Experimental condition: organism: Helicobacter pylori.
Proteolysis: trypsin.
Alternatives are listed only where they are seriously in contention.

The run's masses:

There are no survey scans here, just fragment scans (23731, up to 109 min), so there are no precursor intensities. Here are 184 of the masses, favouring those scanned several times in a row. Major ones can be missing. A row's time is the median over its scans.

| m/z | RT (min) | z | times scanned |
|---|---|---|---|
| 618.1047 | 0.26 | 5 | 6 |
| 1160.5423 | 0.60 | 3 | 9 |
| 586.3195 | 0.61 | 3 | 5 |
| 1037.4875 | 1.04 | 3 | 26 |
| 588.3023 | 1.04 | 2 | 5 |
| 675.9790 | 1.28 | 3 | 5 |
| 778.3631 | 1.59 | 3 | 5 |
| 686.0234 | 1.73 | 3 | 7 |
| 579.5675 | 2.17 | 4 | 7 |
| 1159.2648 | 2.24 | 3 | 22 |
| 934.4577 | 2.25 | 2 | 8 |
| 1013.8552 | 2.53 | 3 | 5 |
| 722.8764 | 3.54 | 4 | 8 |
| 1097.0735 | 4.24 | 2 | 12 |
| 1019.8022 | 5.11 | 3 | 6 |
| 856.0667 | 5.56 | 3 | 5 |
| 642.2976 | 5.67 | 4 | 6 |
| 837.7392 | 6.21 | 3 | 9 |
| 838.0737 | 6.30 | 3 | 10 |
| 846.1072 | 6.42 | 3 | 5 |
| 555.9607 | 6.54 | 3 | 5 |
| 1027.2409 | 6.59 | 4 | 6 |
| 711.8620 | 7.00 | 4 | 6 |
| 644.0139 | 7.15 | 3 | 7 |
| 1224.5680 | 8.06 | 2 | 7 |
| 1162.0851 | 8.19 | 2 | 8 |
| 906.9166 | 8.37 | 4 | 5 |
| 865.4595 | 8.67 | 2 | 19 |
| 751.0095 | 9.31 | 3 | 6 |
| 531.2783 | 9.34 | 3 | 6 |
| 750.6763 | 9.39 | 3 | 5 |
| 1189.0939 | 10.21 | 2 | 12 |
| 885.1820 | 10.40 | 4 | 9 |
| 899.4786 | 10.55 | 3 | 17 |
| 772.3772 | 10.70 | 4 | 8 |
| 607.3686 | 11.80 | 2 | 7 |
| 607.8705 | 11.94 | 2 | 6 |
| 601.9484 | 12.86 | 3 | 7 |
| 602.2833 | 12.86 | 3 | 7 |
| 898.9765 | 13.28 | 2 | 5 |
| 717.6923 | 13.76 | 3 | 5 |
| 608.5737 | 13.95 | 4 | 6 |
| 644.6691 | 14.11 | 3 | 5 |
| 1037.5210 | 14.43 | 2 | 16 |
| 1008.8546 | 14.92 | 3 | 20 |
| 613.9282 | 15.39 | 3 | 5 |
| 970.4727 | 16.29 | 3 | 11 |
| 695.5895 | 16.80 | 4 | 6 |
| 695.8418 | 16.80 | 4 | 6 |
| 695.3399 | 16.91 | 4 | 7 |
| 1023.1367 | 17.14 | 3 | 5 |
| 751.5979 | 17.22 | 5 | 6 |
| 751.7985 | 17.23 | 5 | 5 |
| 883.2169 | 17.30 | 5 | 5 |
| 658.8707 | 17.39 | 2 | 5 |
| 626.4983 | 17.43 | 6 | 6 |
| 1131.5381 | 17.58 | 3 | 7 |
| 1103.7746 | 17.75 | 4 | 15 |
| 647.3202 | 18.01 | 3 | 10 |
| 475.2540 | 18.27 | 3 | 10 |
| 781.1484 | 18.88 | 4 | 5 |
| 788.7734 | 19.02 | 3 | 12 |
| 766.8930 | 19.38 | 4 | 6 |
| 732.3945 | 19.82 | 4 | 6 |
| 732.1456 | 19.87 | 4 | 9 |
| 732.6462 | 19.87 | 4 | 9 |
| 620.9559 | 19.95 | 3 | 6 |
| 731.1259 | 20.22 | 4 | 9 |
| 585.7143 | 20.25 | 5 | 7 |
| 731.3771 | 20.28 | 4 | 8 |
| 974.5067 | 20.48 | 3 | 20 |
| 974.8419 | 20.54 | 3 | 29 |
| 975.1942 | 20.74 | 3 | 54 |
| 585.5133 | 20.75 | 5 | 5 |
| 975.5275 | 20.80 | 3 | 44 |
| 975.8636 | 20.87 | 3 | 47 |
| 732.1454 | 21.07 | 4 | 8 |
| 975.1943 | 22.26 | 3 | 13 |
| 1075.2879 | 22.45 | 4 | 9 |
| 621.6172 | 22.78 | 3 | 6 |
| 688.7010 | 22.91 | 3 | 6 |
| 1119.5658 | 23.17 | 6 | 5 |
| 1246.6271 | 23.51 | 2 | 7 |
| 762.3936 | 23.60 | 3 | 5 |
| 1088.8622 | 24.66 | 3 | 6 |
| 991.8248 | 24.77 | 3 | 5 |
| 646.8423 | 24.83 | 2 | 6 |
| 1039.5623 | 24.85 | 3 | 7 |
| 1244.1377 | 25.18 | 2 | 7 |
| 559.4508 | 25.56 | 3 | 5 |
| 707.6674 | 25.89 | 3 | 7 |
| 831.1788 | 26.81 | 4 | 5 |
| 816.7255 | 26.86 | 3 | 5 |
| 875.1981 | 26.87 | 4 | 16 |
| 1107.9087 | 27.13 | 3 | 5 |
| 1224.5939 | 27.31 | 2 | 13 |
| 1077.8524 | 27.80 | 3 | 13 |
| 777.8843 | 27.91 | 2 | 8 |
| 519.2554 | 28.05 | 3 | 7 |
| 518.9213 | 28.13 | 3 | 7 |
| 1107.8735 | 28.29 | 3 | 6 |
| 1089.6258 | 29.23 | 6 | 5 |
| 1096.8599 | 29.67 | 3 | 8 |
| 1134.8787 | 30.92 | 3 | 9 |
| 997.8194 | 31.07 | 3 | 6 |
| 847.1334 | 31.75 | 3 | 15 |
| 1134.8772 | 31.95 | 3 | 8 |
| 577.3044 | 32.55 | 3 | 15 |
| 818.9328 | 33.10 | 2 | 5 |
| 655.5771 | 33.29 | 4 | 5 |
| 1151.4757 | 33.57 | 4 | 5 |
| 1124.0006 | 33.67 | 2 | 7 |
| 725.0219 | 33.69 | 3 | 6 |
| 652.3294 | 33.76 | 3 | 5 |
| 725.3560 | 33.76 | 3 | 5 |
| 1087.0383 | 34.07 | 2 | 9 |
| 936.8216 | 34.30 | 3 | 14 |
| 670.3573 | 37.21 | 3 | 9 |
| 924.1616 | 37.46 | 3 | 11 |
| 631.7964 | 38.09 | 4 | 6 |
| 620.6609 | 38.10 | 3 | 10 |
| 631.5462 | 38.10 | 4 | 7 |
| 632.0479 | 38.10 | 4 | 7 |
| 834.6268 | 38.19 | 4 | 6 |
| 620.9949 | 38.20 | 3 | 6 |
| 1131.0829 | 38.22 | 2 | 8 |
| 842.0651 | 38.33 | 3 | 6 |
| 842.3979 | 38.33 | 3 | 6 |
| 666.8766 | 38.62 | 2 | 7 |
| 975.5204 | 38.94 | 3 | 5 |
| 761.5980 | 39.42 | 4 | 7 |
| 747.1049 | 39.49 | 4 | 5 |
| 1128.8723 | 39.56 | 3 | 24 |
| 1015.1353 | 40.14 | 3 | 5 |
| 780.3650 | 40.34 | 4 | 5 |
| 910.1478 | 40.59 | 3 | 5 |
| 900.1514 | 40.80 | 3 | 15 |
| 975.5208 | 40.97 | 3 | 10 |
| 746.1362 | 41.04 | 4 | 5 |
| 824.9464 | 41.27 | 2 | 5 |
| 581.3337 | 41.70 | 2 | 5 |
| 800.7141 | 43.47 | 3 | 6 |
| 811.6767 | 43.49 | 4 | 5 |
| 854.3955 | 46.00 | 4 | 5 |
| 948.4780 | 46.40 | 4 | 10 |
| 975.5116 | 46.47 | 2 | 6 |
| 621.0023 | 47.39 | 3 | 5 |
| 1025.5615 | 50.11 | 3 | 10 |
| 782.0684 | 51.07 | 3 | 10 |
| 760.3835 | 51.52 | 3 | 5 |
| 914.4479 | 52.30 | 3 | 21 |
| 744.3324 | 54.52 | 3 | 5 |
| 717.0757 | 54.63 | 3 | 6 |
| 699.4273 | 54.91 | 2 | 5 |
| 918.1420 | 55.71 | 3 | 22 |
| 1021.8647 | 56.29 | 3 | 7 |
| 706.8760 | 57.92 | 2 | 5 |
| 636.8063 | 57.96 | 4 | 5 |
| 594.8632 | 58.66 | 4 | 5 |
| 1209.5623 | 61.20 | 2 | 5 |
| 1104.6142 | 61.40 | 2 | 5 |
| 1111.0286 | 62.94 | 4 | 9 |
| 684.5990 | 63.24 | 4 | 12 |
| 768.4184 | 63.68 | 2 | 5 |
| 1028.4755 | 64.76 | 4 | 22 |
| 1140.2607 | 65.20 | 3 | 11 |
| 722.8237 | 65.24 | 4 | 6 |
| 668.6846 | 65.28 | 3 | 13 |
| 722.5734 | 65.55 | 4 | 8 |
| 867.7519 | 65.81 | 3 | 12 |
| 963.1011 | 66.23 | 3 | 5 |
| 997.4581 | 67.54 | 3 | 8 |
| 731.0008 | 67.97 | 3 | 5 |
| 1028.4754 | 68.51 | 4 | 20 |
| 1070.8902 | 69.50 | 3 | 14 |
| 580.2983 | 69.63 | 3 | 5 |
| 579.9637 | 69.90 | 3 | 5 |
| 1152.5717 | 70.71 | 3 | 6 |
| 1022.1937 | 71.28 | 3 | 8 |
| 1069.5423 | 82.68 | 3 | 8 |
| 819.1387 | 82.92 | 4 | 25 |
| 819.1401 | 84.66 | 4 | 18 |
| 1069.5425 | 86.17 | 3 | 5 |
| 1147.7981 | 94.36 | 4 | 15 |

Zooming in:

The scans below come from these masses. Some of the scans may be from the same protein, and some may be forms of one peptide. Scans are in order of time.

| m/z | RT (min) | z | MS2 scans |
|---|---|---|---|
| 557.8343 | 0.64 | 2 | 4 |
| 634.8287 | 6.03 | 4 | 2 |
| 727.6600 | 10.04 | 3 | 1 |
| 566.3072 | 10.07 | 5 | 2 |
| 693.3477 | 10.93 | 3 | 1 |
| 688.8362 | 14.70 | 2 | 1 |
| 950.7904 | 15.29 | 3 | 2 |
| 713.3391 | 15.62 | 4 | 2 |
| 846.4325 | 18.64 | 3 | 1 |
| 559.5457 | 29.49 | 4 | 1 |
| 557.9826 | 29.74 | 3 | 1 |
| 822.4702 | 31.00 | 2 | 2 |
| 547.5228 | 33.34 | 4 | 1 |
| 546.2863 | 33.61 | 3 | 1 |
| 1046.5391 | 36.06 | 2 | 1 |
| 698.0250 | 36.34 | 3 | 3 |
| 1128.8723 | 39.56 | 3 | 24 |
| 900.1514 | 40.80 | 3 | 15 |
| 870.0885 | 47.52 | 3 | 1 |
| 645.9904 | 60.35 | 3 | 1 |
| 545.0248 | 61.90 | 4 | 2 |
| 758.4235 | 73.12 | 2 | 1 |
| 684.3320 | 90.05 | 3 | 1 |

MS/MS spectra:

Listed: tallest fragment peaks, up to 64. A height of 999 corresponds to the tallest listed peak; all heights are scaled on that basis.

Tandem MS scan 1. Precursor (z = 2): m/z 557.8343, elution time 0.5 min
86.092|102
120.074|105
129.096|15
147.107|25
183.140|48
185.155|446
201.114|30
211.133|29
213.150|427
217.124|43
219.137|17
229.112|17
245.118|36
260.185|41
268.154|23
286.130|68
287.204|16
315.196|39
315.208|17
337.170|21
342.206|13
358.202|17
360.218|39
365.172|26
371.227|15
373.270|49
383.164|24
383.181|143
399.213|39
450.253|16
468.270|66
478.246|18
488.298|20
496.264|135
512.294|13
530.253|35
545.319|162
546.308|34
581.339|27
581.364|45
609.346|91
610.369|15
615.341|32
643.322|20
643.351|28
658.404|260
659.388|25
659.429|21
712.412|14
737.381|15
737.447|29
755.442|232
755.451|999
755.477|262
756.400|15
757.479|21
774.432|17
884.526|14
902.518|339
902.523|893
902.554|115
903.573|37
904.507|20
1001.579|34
Shortlist:
#1 LVFPLGDLLK [90%]
Peak labels:
m/z 545.319: y5
m/z 658.404: y6
m/z 737.447: y7-H2O
m/z 755.477: y7
m/z 884.526: y8-H2O
m/z 902.523: y8

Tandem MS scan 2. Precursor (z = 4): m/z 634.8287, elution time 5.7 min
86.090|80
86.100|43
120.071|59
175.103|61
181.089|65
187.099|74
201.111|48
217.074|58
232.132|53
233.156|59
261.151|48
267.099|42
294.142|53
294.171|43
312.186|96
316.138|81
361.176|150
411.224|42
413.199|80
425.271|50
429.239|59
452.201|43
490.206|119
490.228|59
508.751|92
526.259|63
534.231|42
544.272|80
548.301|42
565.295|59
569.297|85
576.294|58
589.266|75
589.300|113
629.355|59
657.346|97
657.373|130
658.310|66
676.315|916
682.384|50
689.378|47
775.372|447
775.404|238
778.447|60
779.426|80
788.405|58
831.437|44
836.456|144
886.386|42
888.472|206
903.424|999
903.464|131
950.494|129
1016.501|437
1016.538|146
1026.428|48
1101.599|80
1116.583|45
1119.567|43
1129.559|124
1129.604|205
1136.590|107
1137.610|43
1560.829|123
Shortlist:
#1 LFSEVIESAPTILWNGPLGVHEK [45%]
#2 LFSEVIESAPTIIWNGPLGVHEK [45%]
The sequence fits with Ile and with Leu.
Peak labels for the first candidate:
m/z 548.301: a5
m/z 569.297: y5
m/z 576.294: b5
m/z 682.384: y6
m/z 689.378: b6
m/z 779.426: y7
m/z 836.456: y8
m/z 950.494: y9
m/z 1119.567: y10-NH3
m/z 1129.604: y21-H2O(2+)
m/z 1136.590: y10
m/z 1560.829: y14
Probable co-eluting peptide: RVNSSLMDLLVSVEEGR/3 at m/z 635.32, with y3 361.176, y6 676.315, y8 888.472, b8 903.424, b9 1016.501, y10 1116.583

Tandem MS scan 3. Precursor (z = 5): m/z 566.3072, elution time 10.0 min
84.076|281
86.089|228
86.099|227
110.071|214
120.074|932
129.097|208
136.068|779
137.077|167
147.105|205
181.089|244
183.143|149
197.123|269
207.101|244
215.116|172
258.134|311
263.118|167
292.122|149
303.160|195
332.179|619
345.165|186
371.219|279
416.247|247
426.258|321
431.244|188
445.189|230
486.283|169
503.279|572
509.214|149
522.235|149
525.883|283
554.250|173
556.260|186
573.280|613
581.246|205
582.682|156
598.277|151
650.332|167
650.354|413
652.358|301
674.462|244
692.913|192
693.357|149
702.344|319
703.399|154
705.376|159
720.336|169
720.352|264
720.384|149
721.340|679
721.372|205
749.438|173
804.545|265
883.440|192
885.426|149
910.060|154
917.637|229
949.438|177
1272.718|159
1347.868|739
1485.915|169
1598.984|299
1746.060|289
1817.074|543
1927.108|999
Shortlist: unknown

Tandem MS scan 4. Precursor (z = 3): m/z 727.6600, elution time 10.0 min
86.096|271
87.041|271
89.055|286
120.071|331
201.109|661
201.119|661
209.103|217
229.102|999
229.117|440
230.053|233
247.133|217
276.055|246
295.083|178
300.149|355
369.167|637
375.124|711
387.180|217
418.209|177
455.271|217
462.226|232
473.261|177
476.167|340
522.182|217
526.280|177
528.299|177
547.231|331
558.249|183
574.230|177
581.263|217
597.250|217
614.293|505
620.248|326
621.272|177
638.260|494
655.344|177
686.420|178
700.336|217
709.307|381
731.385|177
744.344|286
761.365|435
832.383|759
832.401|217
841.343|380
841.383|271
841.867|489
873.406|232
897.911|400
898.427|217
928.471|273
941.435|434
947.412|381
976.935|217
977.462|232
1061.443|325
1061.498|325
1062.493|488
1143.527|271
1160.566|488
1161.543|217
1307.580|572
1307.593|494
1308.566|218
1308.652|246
Shortlist:
#1 DLASLC(cam)DVFVNDAFGTSH(cam)R [70%]
Peak labels:
m/z 86.096: imm L/I
m/z 229.117: b2
m/z 387.180: b4
m/z 614.293: y5
m/z 744.344: y6-NH3
m/z 761.365: y6
m/z 832.383: y14-H2O(2+)
m/z 832.401: y7
m/z 841.383: y14(2+)
m/z 897.911: y15(2+)
m/z 941.435: y16(2+)
m/z 976.935: y17(2+)
m/z 1143.527: y10-NH3
m/z 1160.566: y10
m/z 1307.593: y11

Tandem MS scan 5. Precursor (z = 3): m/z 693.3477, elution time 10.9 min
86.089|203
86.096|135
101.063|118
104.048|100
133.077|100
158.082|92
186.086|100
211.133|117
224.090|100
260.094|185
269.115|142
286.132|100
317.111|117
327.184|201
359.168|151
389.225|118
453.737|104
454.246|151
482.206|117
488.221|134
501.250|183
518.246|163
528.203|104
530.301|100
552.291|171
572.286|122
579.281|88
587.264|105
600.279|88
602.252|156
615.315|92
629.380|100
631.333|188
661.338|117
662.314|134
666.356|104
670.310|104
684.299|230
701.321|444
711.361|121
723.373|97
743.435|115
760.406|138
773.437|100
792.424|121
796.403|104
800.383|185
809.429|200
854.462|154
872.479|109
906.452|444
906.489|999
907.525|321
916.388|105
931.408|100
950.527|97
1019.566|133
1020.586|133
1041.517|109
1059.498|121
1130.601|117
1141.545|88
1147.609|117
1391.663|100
Shortlist:
#1 NAMDLGVVMQLPGSIYLEK [90%]
Peak labels:
m/z 86.096: imm L/I
m/z 186.086: b2
m/z 359.168: internal-VMQ
m/z 453.737: y8(2+)
m/z 528.203: b5-NH3
m/z 552.291: y4
m/z 602.252: b6
m/z 631.333: y11-NH3(2+)
m/z 684.299: b7-NH3
m/z 701.321: b7
m/z 800.383: b8
m/z 809.429: y7
m/z 872.479: y16-H2O(2+)
m/z 906.489: y8
m/z 1019.566: y9
m/z 1059.498: b10
m/z 1130.601: y10-NH3
m/z 1147.609: y10

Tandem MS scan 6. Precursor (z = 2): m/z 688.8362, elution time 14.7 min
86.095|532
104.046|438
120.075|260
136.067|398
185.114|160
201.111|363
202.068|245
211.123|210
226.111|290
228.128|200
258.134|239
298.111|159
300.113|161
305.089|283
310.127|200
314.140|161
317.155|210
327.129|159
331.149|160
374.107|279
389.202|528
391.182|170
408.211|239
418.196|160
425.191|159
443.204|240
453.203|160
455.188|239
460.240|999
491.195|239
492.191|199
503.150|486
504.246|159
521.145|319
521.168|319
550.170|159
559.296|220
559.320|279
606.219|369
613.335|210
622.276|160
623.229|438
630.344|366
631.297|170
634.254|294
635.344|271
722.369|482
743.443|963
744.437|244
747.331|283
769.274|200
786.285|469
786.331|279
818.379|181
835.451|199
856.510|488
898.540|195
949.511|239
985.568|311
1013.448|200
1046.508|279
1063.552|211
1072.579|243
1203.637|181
Shortlist:
#1 (ac)-MMSEIIAVANQK [99%]
Peak labels:
m/z 86.095: imm L/I
m/z 521.168: b4
m/z 559.320: y5
m/z 613.335: y6-NH3
m/z 634.254: b5
m/z 743.443: y7
m/z 747.331: b6
m/z 818.379: b7
m/z 856.510: y8
m/z 985.568: y9
m/z 1072.579: y10
m/z 1203.637: y11

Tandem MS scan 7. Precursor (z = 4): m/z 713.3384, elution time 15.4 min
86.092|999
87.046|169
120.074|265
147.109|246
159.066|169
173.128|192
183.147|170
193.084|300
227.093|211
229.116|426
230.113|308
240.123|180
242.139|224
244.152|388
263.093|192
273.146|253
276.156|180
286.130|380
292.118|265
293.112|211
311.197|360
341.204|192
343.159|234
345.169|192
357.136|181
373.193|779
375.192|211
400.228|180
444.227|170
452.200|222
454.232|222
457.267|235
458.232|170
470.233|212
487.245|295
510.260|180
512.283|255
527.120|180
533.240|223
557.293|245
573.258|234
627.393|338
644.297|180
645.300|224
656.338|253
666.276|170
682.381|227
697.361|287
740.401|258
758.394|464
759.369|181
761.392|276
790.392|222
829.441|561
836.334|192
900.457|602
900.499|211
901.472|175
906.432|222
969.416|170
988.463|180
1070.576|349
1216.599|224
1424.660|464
Shortlist:
#1 SGFLGLGYELDDNDGNLGIAASALNPEK [60%]
Peak labels:
m/z 147.109: y1
m/z 276.156: y2
m/z 444.227: b5-H2O
m/z 470.233: y4-NH3
m/z 487.245: y4
m/z 557.293: b6-H2O
m/z 740.401: y7-H2O
m/z 758.394: y7
m/z 829.441: y8
m/z 900.457: y9
m/z 906.432: b9-H2O
m/z 1070.576: y11

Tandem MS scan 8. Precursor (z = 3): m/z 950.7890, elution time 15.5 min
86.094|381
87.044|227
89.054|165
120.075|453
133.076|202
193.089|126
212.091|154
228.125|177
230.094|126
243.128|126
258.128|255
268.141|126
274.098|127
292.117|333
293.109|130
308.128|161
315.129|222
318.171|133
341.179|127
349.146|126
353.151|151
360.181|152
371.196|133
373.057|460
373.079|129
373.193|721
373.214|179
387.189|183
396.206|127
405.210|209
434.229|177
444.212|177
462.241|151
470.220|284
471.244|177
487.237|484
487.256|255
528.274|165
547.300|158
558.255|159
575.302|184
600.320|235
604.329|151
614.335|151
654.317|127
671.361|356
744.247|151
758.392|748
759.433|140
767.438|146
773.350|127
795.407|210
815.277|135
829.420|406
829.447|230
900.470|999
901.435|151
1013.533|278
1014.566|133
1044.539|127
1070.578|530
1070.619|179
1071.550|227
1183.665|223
Shortlist:
#1 SGFLGLGYELDDNDGNLGIAASALNPEK [90%]
Peak labels:
m/z 86.094: imm L/I
m/z 371.196: y7-NH3(2+)
m/z 373.214: y3
m/z 405.210: b4
m/z 462.241: b5
m/z 470.220: y4-NH3
m/z 487.256: y4
m/z 614.335: b7-H2O
m/z 671.361: y6
m/z 758.392: y7
m/z 795.407: b8
m/z 829.447: y8
m/z 900.470: y9
m/z 1070.578: y11
m/z 1183.665: y12

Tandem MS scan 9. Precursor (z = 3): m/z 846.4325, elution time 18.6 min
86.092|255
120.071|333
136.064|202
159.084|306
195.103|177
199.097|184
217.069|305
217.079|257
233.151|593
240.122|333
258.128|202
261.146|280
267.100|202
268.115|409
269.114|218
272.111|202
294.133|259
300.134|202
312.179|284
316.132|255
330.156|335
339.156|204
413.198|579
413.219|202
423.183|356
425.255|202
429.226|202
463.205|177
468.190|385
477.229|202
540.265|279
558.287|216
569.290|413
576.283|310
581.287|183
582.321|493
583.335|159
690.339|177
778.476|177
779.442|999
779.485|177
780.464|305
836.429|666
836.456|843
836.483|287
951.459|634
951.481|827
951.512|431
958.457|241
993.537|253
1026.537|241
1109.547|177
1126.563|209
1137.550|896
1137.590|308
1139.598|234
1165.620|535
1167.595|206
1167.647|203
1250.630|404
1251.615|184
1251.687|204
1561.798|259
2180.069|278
Shortlist:
#1 LFSEVIESAPTILWN(deam)GPLGVHEK [45%]
#2 LFSEVIESAPTIIWN(deam)GPLGVHEK [45%]
The sequence fits with Ile and with Leu.
Peak labels for the first candidate:
m/z 413.219: y3
m/z 477.229: b4
m/z 558.287: b5-H2O
m/z 569.290: y10(2+)
m/z 779.442: y7
m/z 836.456: y8
m/z 951.481: y9
m/z 1137.550: y10
m/z 1250.630: y11
m/z 1561.798: y14

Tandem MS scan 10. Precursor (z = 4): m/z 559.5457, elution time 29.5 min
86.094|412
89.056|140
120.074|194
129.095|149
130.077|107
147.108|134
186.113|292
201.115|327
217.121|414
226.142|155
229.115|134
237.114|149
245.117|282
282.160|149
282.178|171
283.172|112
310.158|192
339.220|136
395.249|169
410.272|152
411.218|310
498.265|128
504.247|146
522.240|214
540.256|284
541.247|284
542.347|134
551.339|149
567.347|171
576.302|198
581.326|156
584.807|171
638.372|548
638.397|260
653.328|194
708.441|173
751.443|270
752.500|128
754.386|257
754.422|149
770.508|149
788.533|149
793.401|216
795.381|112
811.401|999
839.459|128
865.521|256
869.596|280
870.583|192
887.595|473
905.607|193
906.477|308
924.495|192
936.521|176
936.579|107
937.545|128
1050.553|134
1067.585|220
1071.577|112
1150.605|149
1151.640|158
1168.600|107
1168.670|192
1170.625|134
Shortlist:
#1 DIKPLALNAMPFLGTLETYK [99%]
Peak labels:
m/z 86.094: imm L/I
m/z 229.115: b2
m/z 282.178: internal-PLA
m/z 410.272: internal-KPLA
m/z 411.218: y3
m/z 540.256: y4
m/z 567.347: b5
m/z 576.302: y10-NH3(2+)
m/z 584.807: y10(2+)
m/z 638.397: b6
m/z 754.386: y6
m/z 793.401: y7-H2O
m/z 811.401: y7
m/z 839.459: b16-H2O(2+)
m/z 865.521: b8
m/z 906.477: y8-H2O
m/z 924.495: y8
m/z 1050.553: b10-NH3
m/z 1067.585: b10
m/z 1071.577: y9
m/z 1150.605: y10-H2O
m/z 1168.600: y10

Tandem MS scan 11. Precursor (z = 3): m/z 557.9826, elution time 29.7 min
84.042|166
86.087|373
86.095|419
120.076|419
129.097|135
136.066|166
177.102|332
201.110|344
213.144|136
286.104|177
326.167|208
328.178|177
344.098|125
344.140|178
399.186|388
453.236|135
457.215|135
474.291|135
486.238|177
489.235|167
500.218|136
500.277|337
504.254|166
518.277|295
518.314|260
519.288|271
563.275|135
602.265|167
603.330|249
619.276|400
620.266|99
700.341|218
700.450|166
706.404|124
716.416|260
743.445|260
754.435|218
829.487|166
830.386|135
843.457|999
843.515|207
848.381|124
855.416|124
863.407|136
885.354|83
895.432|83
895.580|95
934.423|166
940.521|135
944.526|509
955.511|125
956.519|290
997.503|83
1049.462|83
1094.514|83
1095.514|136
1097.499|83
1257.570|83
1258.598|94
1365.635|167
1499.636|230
Shortlist:
#1 RIFTPIDIIVDEIK [90%]
Peak labels:
m/z 86.095: imm L/I
m/z 326.167: internal-PID
m/z 344.140: internal-VDE
m/z 504.254: y4
m/z 518.314: b4
m/z 603.330: y5
m/z 716.416: y6
m/z 754.435: b13-H2O(2+)
m/z 829.487: y7
m/z 843.457: b7
m/z 944.526: y8

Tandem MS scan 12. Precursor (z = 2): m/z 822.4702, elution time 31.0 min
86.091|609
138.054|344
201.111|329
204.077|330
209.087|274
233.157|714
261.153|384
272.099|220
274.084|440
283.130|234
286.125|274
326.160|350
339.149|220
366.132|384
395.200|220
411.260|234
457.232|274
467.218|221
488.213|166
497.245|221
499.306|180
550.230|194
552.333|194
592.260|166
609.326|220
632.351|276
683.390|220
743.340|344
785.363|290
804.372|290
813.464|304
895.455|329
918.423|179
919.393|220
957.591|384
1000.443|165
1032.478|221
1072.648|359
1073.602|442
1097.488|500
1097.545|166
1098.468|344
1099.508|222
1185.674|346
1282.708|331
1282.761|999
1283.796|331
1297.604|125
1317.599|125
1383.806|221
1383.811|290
Shortlist:
#1 IFTPIDIIVDEIKK [90%]
Peak labels:
m/z 632.351: y5
m/z 683.390: y12-H2O(2+)
m/z 813.464: precursor-H2O(2+)
m/z 957.591: y8
m/z 1282.761: y11
m/z 1383.811: y12

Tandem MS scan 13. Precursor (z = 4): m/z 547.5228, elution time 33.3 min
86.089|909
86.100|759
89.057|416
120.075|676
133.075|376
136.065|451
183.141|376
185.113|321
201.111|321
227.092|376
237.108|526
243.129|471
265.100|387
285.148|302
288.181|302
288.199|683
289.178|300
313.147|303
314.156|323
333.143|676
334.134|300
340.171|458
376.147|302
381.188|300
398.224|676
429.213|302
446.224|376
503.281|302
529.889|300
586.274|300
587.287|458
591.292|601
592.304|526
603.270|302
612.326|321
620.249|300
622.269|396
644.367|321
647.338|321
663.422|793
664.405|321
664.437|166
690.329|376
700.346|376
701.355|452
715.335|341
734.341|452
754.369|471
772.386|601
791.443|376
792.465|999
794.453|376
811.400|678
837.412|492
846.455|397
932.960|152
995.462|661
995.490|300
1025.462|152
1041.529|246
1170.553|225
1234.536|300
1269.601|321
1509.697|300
Shortlist:
#1 IVNAFVPLVEM(ox)FGYSTDLR [90%]
Peak labels:
m/z 288.199: y2
m/z 644.367: b6
m/z 715.335: y12-NH3(2+)
m/z 754.369: y6
m/z 772.386: y13(2+)
m/z 811.400: y7
m/z 1234.536: y10
m/z 1269.601: y11-CH4SO

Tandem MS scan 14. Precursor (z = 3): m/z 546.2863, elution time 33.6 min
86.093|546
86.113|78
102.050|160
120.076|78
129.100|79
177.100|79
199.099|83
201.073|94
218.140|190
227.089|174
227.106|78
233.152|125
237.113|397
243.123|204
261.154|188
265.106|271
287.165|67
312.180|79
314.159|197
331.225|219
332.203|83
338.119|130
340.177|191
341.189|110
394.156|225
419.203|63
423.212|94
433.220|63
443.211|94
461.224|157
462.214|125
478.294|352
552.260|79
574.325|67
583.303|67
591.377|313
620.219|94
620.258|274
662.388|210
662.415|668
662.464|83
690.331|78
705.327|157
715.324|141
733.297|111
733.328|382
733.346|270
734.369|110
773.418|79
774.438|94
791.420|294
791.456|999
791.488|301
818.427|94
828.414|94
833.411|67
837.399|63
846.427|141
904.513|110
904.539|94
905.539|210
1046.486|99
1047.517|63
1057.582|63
Shortlist:
#1 TYEPEILEALFIAK [99%]
Peak labels:
m/z 86.093: imm L/I
m/z 129.100: y1-H2O
m/z 331.225: y3
m/z 394.156: b3
m/z 478.294: y4
m/z 591.377: y5
m/z 620.258: b5
m/z 662.415: y6
m/z 715.324: b6-H2O
m/z 733.346: b6
m/z 774.438: y7-NH3
m/z 791.456: y7
m/z 828.414: b7-H2O
m/z 846.427: b7
m/z 904.539: y8
m/z 1046.486: b9

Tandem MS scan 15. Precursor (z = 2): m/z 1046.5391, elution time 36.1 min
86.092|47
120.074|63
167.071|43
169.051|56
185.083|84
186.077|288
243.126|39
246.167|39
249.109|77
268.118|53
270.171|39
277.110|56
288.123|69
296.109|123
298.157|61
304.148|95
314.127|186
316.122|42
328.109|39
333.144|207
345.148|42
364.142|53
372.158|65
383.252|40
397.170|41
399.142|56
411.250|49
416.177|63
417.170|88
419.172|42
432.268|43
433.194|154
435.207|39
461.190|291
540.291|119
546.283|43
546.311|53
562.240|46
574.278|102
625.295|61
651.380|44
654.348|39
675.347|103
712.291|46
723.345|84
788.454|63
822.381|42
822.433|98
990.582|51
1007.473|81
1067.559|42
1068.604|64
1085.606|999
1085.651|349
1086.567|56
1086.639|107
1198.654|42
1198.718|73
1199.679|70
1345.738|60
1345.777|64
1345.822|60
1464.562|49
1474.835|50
Shortlist:
#1 ANFTPSEFIPSLLENSVVK [90%]
Peak labels:
m/z 417.170: b4-NH3
m/z 654.348: internal-PSLLEN
m/z 788.454: y7
m/z 1007.473: b9
m/z 1068.604: y10-NH3
m/z 1085.606: y10
m/z 1198.718: y11
m/z 1345.777: y12
m/z 1474.835: y13

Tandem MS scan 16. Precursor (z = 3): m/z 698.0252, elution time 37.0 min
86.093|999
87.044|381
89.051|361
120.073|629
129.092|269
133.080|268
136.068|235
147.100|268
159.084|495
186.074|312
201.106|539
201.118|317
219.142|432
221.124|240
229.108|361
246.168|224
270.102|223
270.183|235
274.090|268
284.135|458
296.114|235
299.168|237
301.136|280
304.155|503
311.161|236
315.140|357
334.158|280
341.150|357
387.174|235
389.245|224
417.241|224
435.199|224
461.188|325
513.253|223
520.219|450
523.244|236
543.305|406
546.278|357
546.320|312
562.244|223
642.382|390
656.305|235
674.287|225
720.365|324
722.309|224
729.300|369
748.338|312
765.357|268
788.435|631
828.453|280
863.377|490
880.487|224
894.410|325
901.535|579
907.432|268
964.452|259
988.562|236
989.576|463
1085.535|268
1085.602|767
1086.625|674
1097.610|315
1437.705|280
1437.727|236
Shortlist:
#1 ANFTPSEFIPSLLENSVVK [90%]
Peak labels:
m/z 86.093: imm L/I
m/z 315.140: b3-H2O
m/z 513.253: b5-H2O
m/z 543.305: y10(2+)
m/z 546.320: y5
m/z 788.435: y7
m/z 880.487: y16(2+)
m/z 894.410: b8
m/z 901.535: y8
m/z 988.562: y9
m/z 1085.602: y10

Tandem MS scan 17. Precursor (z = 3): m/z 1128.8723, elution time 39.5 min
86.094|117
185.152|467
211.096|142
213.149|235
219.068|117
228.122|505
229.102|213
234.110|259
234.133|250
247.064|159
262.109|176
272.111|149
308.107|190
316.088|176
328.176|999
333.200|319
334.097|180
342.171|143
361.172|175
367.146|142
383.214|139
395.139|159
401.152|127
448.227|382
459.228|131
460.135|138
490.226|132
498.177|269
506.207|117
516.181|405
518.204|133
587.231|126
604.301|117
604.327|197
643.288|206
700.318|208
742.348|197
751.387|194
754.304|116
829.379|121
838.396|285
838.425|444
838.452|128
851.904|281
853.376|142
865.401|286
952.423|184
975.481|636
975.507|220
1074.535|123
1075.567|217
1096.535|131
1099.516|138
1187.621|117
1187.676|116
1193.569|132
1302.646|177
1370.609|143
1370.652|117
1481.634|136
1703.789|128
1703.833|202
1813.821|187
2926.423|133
Shortlist:
#1 VIDMSSGYLNLNFVEPSSEDIVHSFGVDVSK [90%]
Peak labels:
m/z 86.094: imm L/I
m/z 459.228: b4
m/z 490.226: internal-NFVE
m/z 604.327: y6
m/z 751.387: y7
m/z 838.425: y8
m/z 851.904: y16(2+)
m/z 853.376: b8
m/z 975.481: y9
m/z 1074.535: y10
m/z 1096.535: y20(2+)
m/z 1187.621: y11
m/z 1193.569: b11
m/z 1302.646: y12
m/z 1813.821: y17-H2O
m/z 2926.423: y27

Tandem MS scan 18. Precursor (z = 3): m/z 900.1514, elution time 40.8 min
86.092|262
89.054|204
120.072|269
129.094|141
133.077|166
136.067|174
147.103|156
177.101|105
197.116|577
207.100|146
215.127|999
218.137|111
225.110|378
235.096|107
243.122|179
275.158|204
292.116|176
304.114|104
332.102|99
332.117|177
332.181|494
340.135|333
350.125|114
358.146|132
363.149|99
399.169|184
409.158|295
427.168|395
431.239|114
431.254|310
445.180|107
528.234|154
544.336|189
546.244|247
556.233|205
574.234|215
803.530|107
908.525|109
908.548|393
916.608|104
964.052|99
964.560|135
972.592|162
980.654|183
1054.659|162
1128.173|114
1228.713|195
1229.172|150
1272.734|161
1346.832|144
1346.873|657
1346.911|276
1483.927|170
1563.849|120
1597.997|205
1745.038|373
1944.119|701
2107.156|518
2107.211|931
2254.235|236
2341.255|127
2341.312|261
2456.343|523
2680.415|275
Shortlist:
#1 EIDSFYQAFNHPLRPLLLIVGGAK [99%]
Peak labels:
m/z 431.254: y5
m/z 544.336: y6
m/z 908.548: y17(2+)
m/z 964.052: y18-NH3(2+)
m/z 964.560: y18-NH3(2+) isotope
m/z 972.592: y18(2+)
m/z 980.654: y10
m/z 1346.873: y13
m/z 1483.927: y14
m/z 1597.997: y15
m/z 1745.038: y16
m/z 1944.119: y18
m/z 2107.211: y19
m/z 2341.312: y21
m/z 2456.343: y22

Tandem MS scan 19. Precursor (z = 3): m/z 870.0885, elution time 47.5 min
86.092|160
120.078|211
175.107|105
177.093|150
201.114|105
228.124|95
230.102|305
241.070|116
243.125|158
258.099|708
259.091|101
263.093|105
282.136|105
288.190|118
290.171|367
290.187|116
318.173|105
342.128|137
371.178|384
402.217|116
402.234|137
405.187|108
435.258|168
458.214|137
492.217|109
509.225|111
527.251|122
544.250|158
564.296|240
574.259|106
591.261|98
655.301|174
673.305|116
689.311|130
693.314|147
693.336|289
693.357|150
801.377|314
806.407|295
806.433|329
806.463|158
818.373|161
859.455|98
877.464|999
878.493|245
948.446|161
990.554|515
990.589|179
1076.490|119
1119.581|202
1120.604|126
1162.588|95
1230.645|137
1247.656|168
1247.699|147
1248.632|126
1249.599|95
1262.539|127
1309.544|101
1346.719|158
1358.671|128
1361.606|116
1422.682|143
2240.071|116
Shortlist:
#1 (cam)-AELSSQQFQGEVQELAIEEFLR [35%]
Peak labels:
m/z 120.078: imm F
m/z 458.214: b4
m/z 527.251: b5-H2O
m/z 655.301: b6-H2O
m/z 673.305: b6
m/z 693.357: y5
m/z 801.377: b7
m/z 806.433: y6
m/z 859.455: y7-H2O
m/z 877.464: y7
m/z 948.446: b8
m/z 990.554: y8
m/z 1076.490: b9
m/z 1119.581: y9
m/z 1230.645: y10-NH3
m/z 1247.656: y10
m/z 1262.539: b11
m/z 1346.719: y11
m/z 1361.606: b12

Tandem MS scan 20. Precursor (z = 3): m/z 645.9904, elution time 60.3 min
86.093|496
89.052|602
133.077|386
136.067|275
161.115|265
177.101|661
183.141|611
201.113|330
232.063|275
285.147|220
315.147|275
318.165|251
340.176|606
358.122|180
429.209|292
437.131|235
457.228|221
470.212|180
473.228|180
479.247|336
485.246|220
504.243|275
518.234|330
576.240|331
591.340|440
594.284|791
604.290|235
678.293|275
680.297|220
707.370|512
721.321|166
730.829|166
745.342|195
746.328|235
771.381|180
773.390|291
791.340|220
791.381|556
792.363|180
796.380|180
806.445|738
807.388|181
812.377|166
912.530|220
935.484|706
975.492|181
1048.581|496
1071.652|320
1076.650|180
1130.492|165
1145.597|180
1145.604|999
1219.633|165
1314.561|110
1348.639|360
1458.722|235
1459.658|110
Shortlist:
#1 AC(cam)EFLGIPLEVLD(cam)FQK [25%]
#2 AC(cam)EFLGIPLEVLDFQK(cam) [15%]
The fragments leave the site open.
Peak labels for the first candidate:
m/z 594.284: y4
m/z 678.293: b6
m/z 707.370: y5
m/z 791.381: b7
m/z 806.445: y6
m/z 935.484: y7
m/z 1048.581: y8
m/z 1145.604: y9

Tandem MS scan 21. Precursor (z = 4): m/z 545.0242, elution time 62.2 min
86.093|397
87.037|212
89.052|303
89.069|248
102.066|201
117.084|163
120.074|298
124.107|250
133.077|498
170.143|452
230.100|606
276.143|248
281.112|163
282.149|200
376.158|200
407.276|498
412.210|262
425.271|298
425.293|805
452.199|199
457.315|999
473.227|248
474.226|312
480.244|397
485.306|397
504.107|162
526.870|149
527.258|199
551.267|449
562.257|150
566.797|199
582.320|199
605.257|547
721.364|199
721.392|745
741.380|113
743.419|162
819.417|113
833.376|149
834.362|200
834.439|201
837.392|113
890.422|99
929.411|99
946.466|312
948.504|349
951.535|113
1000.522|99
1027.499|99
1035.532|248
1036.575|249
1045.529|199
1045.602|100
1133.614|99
Shortlist:
#1 TQMPFLDLVPSNLGLAGFEK [90%]
Peak labels:
m/z 86.093: imm L/I
m/z 276.143: y5(2+)
m/z 480.244: y4
m/z 551.267: y5
m/z 566.797: y11(2+)
m/z 721.392: y7
m/z 833.376: b7
m/z 946.466: b8
m/z 948.504: y9
m/z 1027.499: b9-H2O
m/z 1035.532: y10
m/z 1045.529: b9

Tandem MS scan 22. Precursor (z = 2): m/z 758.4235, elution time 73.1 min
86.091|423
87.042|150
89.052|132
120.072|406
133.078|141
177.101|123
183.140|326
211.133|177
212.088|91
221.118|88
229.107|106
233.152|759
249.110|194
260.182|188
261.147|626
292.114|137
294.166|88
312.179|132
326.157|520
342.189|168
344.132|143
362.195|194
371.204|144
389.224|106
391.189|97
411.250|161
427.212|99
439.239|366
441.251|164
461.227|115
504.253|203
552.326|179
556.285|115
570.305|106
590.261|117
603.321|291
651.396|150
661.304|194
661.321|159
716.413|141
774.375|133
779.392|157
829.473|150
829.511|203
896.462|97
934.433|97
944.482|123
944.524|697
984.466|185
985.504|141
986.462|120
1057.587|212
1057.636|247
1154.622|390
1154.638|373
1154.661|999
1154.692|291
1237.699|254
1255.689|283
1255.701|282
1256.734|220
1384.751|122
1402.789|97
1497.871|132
Compared with scan 12, the neutral mass is about 128.09 Da lighter. Moved by the same mass: scan 12's y8 to 829.511 (y7 here), y11 to 1154.661 (y10 here), y12 to 1255.701 (y11 here).
Shortlist:
#1 IFTPIDIIVDEIK [99%]
Peak labels:
m/z 441.251: b4-H2O
m/z 603.321: y5
m/z 716.413: y6
m/z 829.511: y7
m/z 944.524: y8
m/z 1154.661: y10
m/z 1237.699: y11-H2O
m/z 1255.701: y11
m/z 1384.751: y12-H2O
m/z 1402.789: y12

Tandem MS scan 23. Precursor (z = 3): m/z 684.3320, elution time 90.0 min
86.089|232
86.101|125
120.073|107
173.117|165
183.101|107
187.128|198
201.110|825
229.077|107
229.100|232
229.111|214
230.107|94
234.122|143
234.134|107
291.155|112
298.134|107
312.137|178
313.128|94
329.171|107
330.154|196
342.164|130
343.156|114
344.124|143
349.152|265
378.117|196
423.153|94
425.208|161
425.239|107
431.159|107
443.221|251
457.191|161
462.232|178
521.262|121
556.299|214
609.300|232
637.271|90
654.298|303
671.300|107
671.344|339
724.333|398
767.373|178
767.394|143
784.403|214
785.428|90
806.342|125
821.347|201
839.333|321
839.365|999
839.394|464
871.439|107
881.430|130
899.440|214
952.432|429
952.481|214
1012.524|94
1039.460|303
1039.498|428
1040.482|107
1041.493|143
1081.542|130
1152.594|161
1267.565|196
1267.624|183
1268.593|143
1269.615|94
Shortlist:
#1 DITLNNIDLSIDDFLDSK [90%]
Peak labels:
m/z 425.239: b4-H2O
m/z 654.298: b6-NH3
m/z 671.344: b6
m/z 767.394: b7-NH3
m/z 839.365: y7
m/z 881.430: b8-H2O
m/z 899.440: b8
m/z 952.481: y8
m/z 1012.524: b9
m/z 1039.498: y9
m/z 1081.542: b10-H2O
m/z 1152.594: y10
m/z 1267.624: y11

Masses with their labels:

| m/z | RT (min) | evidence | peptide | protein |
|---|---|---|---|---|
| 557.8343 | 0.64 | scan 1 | LVFPLGDLLK | mnmA |
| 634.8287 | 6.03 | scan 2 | LFSEVIESAPTILWNGPLGVHEK (I or L uncertain) | pgk |
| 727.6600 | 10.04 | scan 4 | DLASLC(cam)DVFVNDAFGTSH(cam)R (uncertain) | pgk, if the peptide is right |
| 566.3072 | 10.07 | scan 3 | unlabelled | - |
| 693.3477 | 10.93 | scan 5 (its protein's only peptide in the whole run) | NAMDLGVVMQLPGSIYLEK | a variant or close relative of glmU (rests on one peptide) |
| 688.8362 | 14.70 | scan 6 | (ac)-MMSEIIAVANQK | a variant or close relative of ParA family protein (A0A1Q2PBS4) |
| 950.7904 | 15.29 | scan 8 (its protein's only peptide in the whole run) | SGFLGLGYELDDNDGNLGIAASALNPEK | Outer membrane protein C (A0A496H7W4) (rests on one peptide) |
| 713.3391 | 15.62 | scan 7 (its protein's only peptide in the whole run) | SGFLGLGYELDDNDGNLGIAASALNPEK (uncertain) | Outer membrane protein C (A0A496H7W4), if the peptide is right (rests on one peptide) |
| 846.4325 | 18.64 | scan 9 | LFSEVIESAPTILWN(deam)GPLGVHEK (I or L uncertain) | pgk |
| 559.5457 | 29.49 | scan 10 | DIKPLALNAMPFLGTLETYK | mnmA |
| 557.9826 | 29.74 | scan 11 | RIFTPIDIIVDEIK | DUF3971 domain-containing protein (A0A7K1P0Y6) |
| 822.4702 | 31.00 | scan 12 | IFTPIDIIVDEIKK | DUF3971 domain-containing protein (A0A7K1P0Y6) |
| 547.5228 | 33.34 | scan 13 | IVNAFVPLVEM(ox)FGYSTDLR | fusA |
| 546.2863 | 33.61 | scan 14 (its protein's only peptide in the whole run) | TYEPEILEALFIAK | pdxJ (rests on one peptide) |
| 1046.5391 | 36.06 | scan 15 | ANFTPSEFIPSLLENSVVK | DUF3971 domain-containing protein (A0A7K1P0Y6) |
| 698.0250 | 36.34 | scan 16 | ANFTPSEFIPSLLENSVVK | DUF3971 domain-containing protein (A0A7K1P0Y6) |
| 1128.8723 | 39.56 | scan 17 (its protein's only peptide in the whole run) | VIDMSSGYLNLNFVEPSSEDIVHSFGVDVSK | Neuraminyllactose-binding hemagglutinin (A0A7K1P149) (rests on one peptide) |
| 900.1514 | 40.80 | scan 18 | EIDSFYQAFNHPLRPLLLIVGGAK | pgk |
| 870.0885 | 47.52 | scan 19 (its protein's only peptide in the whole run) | (cam)-AELSSQQFQGEVQELAIEEFLR (only a guess) | DUF2130 domain-containing protein (A0AAE7TRG5), if the peptide is right (rests on one peptide) |
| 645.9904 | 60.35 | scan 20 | AC(cam)EFLGIPLEVLD(cam)FQK (only a guess) | mnmA, if the peptide is right |
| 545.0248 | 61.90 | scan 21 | TQMPFLDLVPSNLGLAGFEK | ParA family protein (A0A1Q2PBS4) |
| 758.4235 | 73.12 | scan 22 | IFTPIDIIVDEIK | DUF3971 domain-containing protein (A0A7K1P0Y6) |
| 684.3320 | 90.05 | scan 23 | DITLNNIDLSIDDFLDSK | DUF3971 domain-containing protein (A0A7K1P0Y6) |

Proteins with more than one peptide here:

- Scans 1 and 10: 2 peptides of tRNA-specific 2-thiouridylase MnmA (mnmA, Q9ZJQ0). These scans cover residues 155-164 and 166-185 of its 342 residues. Scan 20 may belong here too.
- Scans 2, 9 and 18: 2 peptides of Phosphoglycerate kinase (pgk, P56154). These scans cover residues 182-205 and 310-332 of its 402 residues. Scan 4 may belong here too.
- Scans 6 and 21: 2 peptides of ParA family protein (F7218_06270, A0A1Q2PBS4) or of its close relatives.
- Scans 11, 12, 15, 16, 22 and 23: 5 peptides of DUF3971 domain-containing protein (F7218_05790, A0A7K1P0Y6). These scans cover residues 249-267, 655-672 and 956-970 of its 977 residues.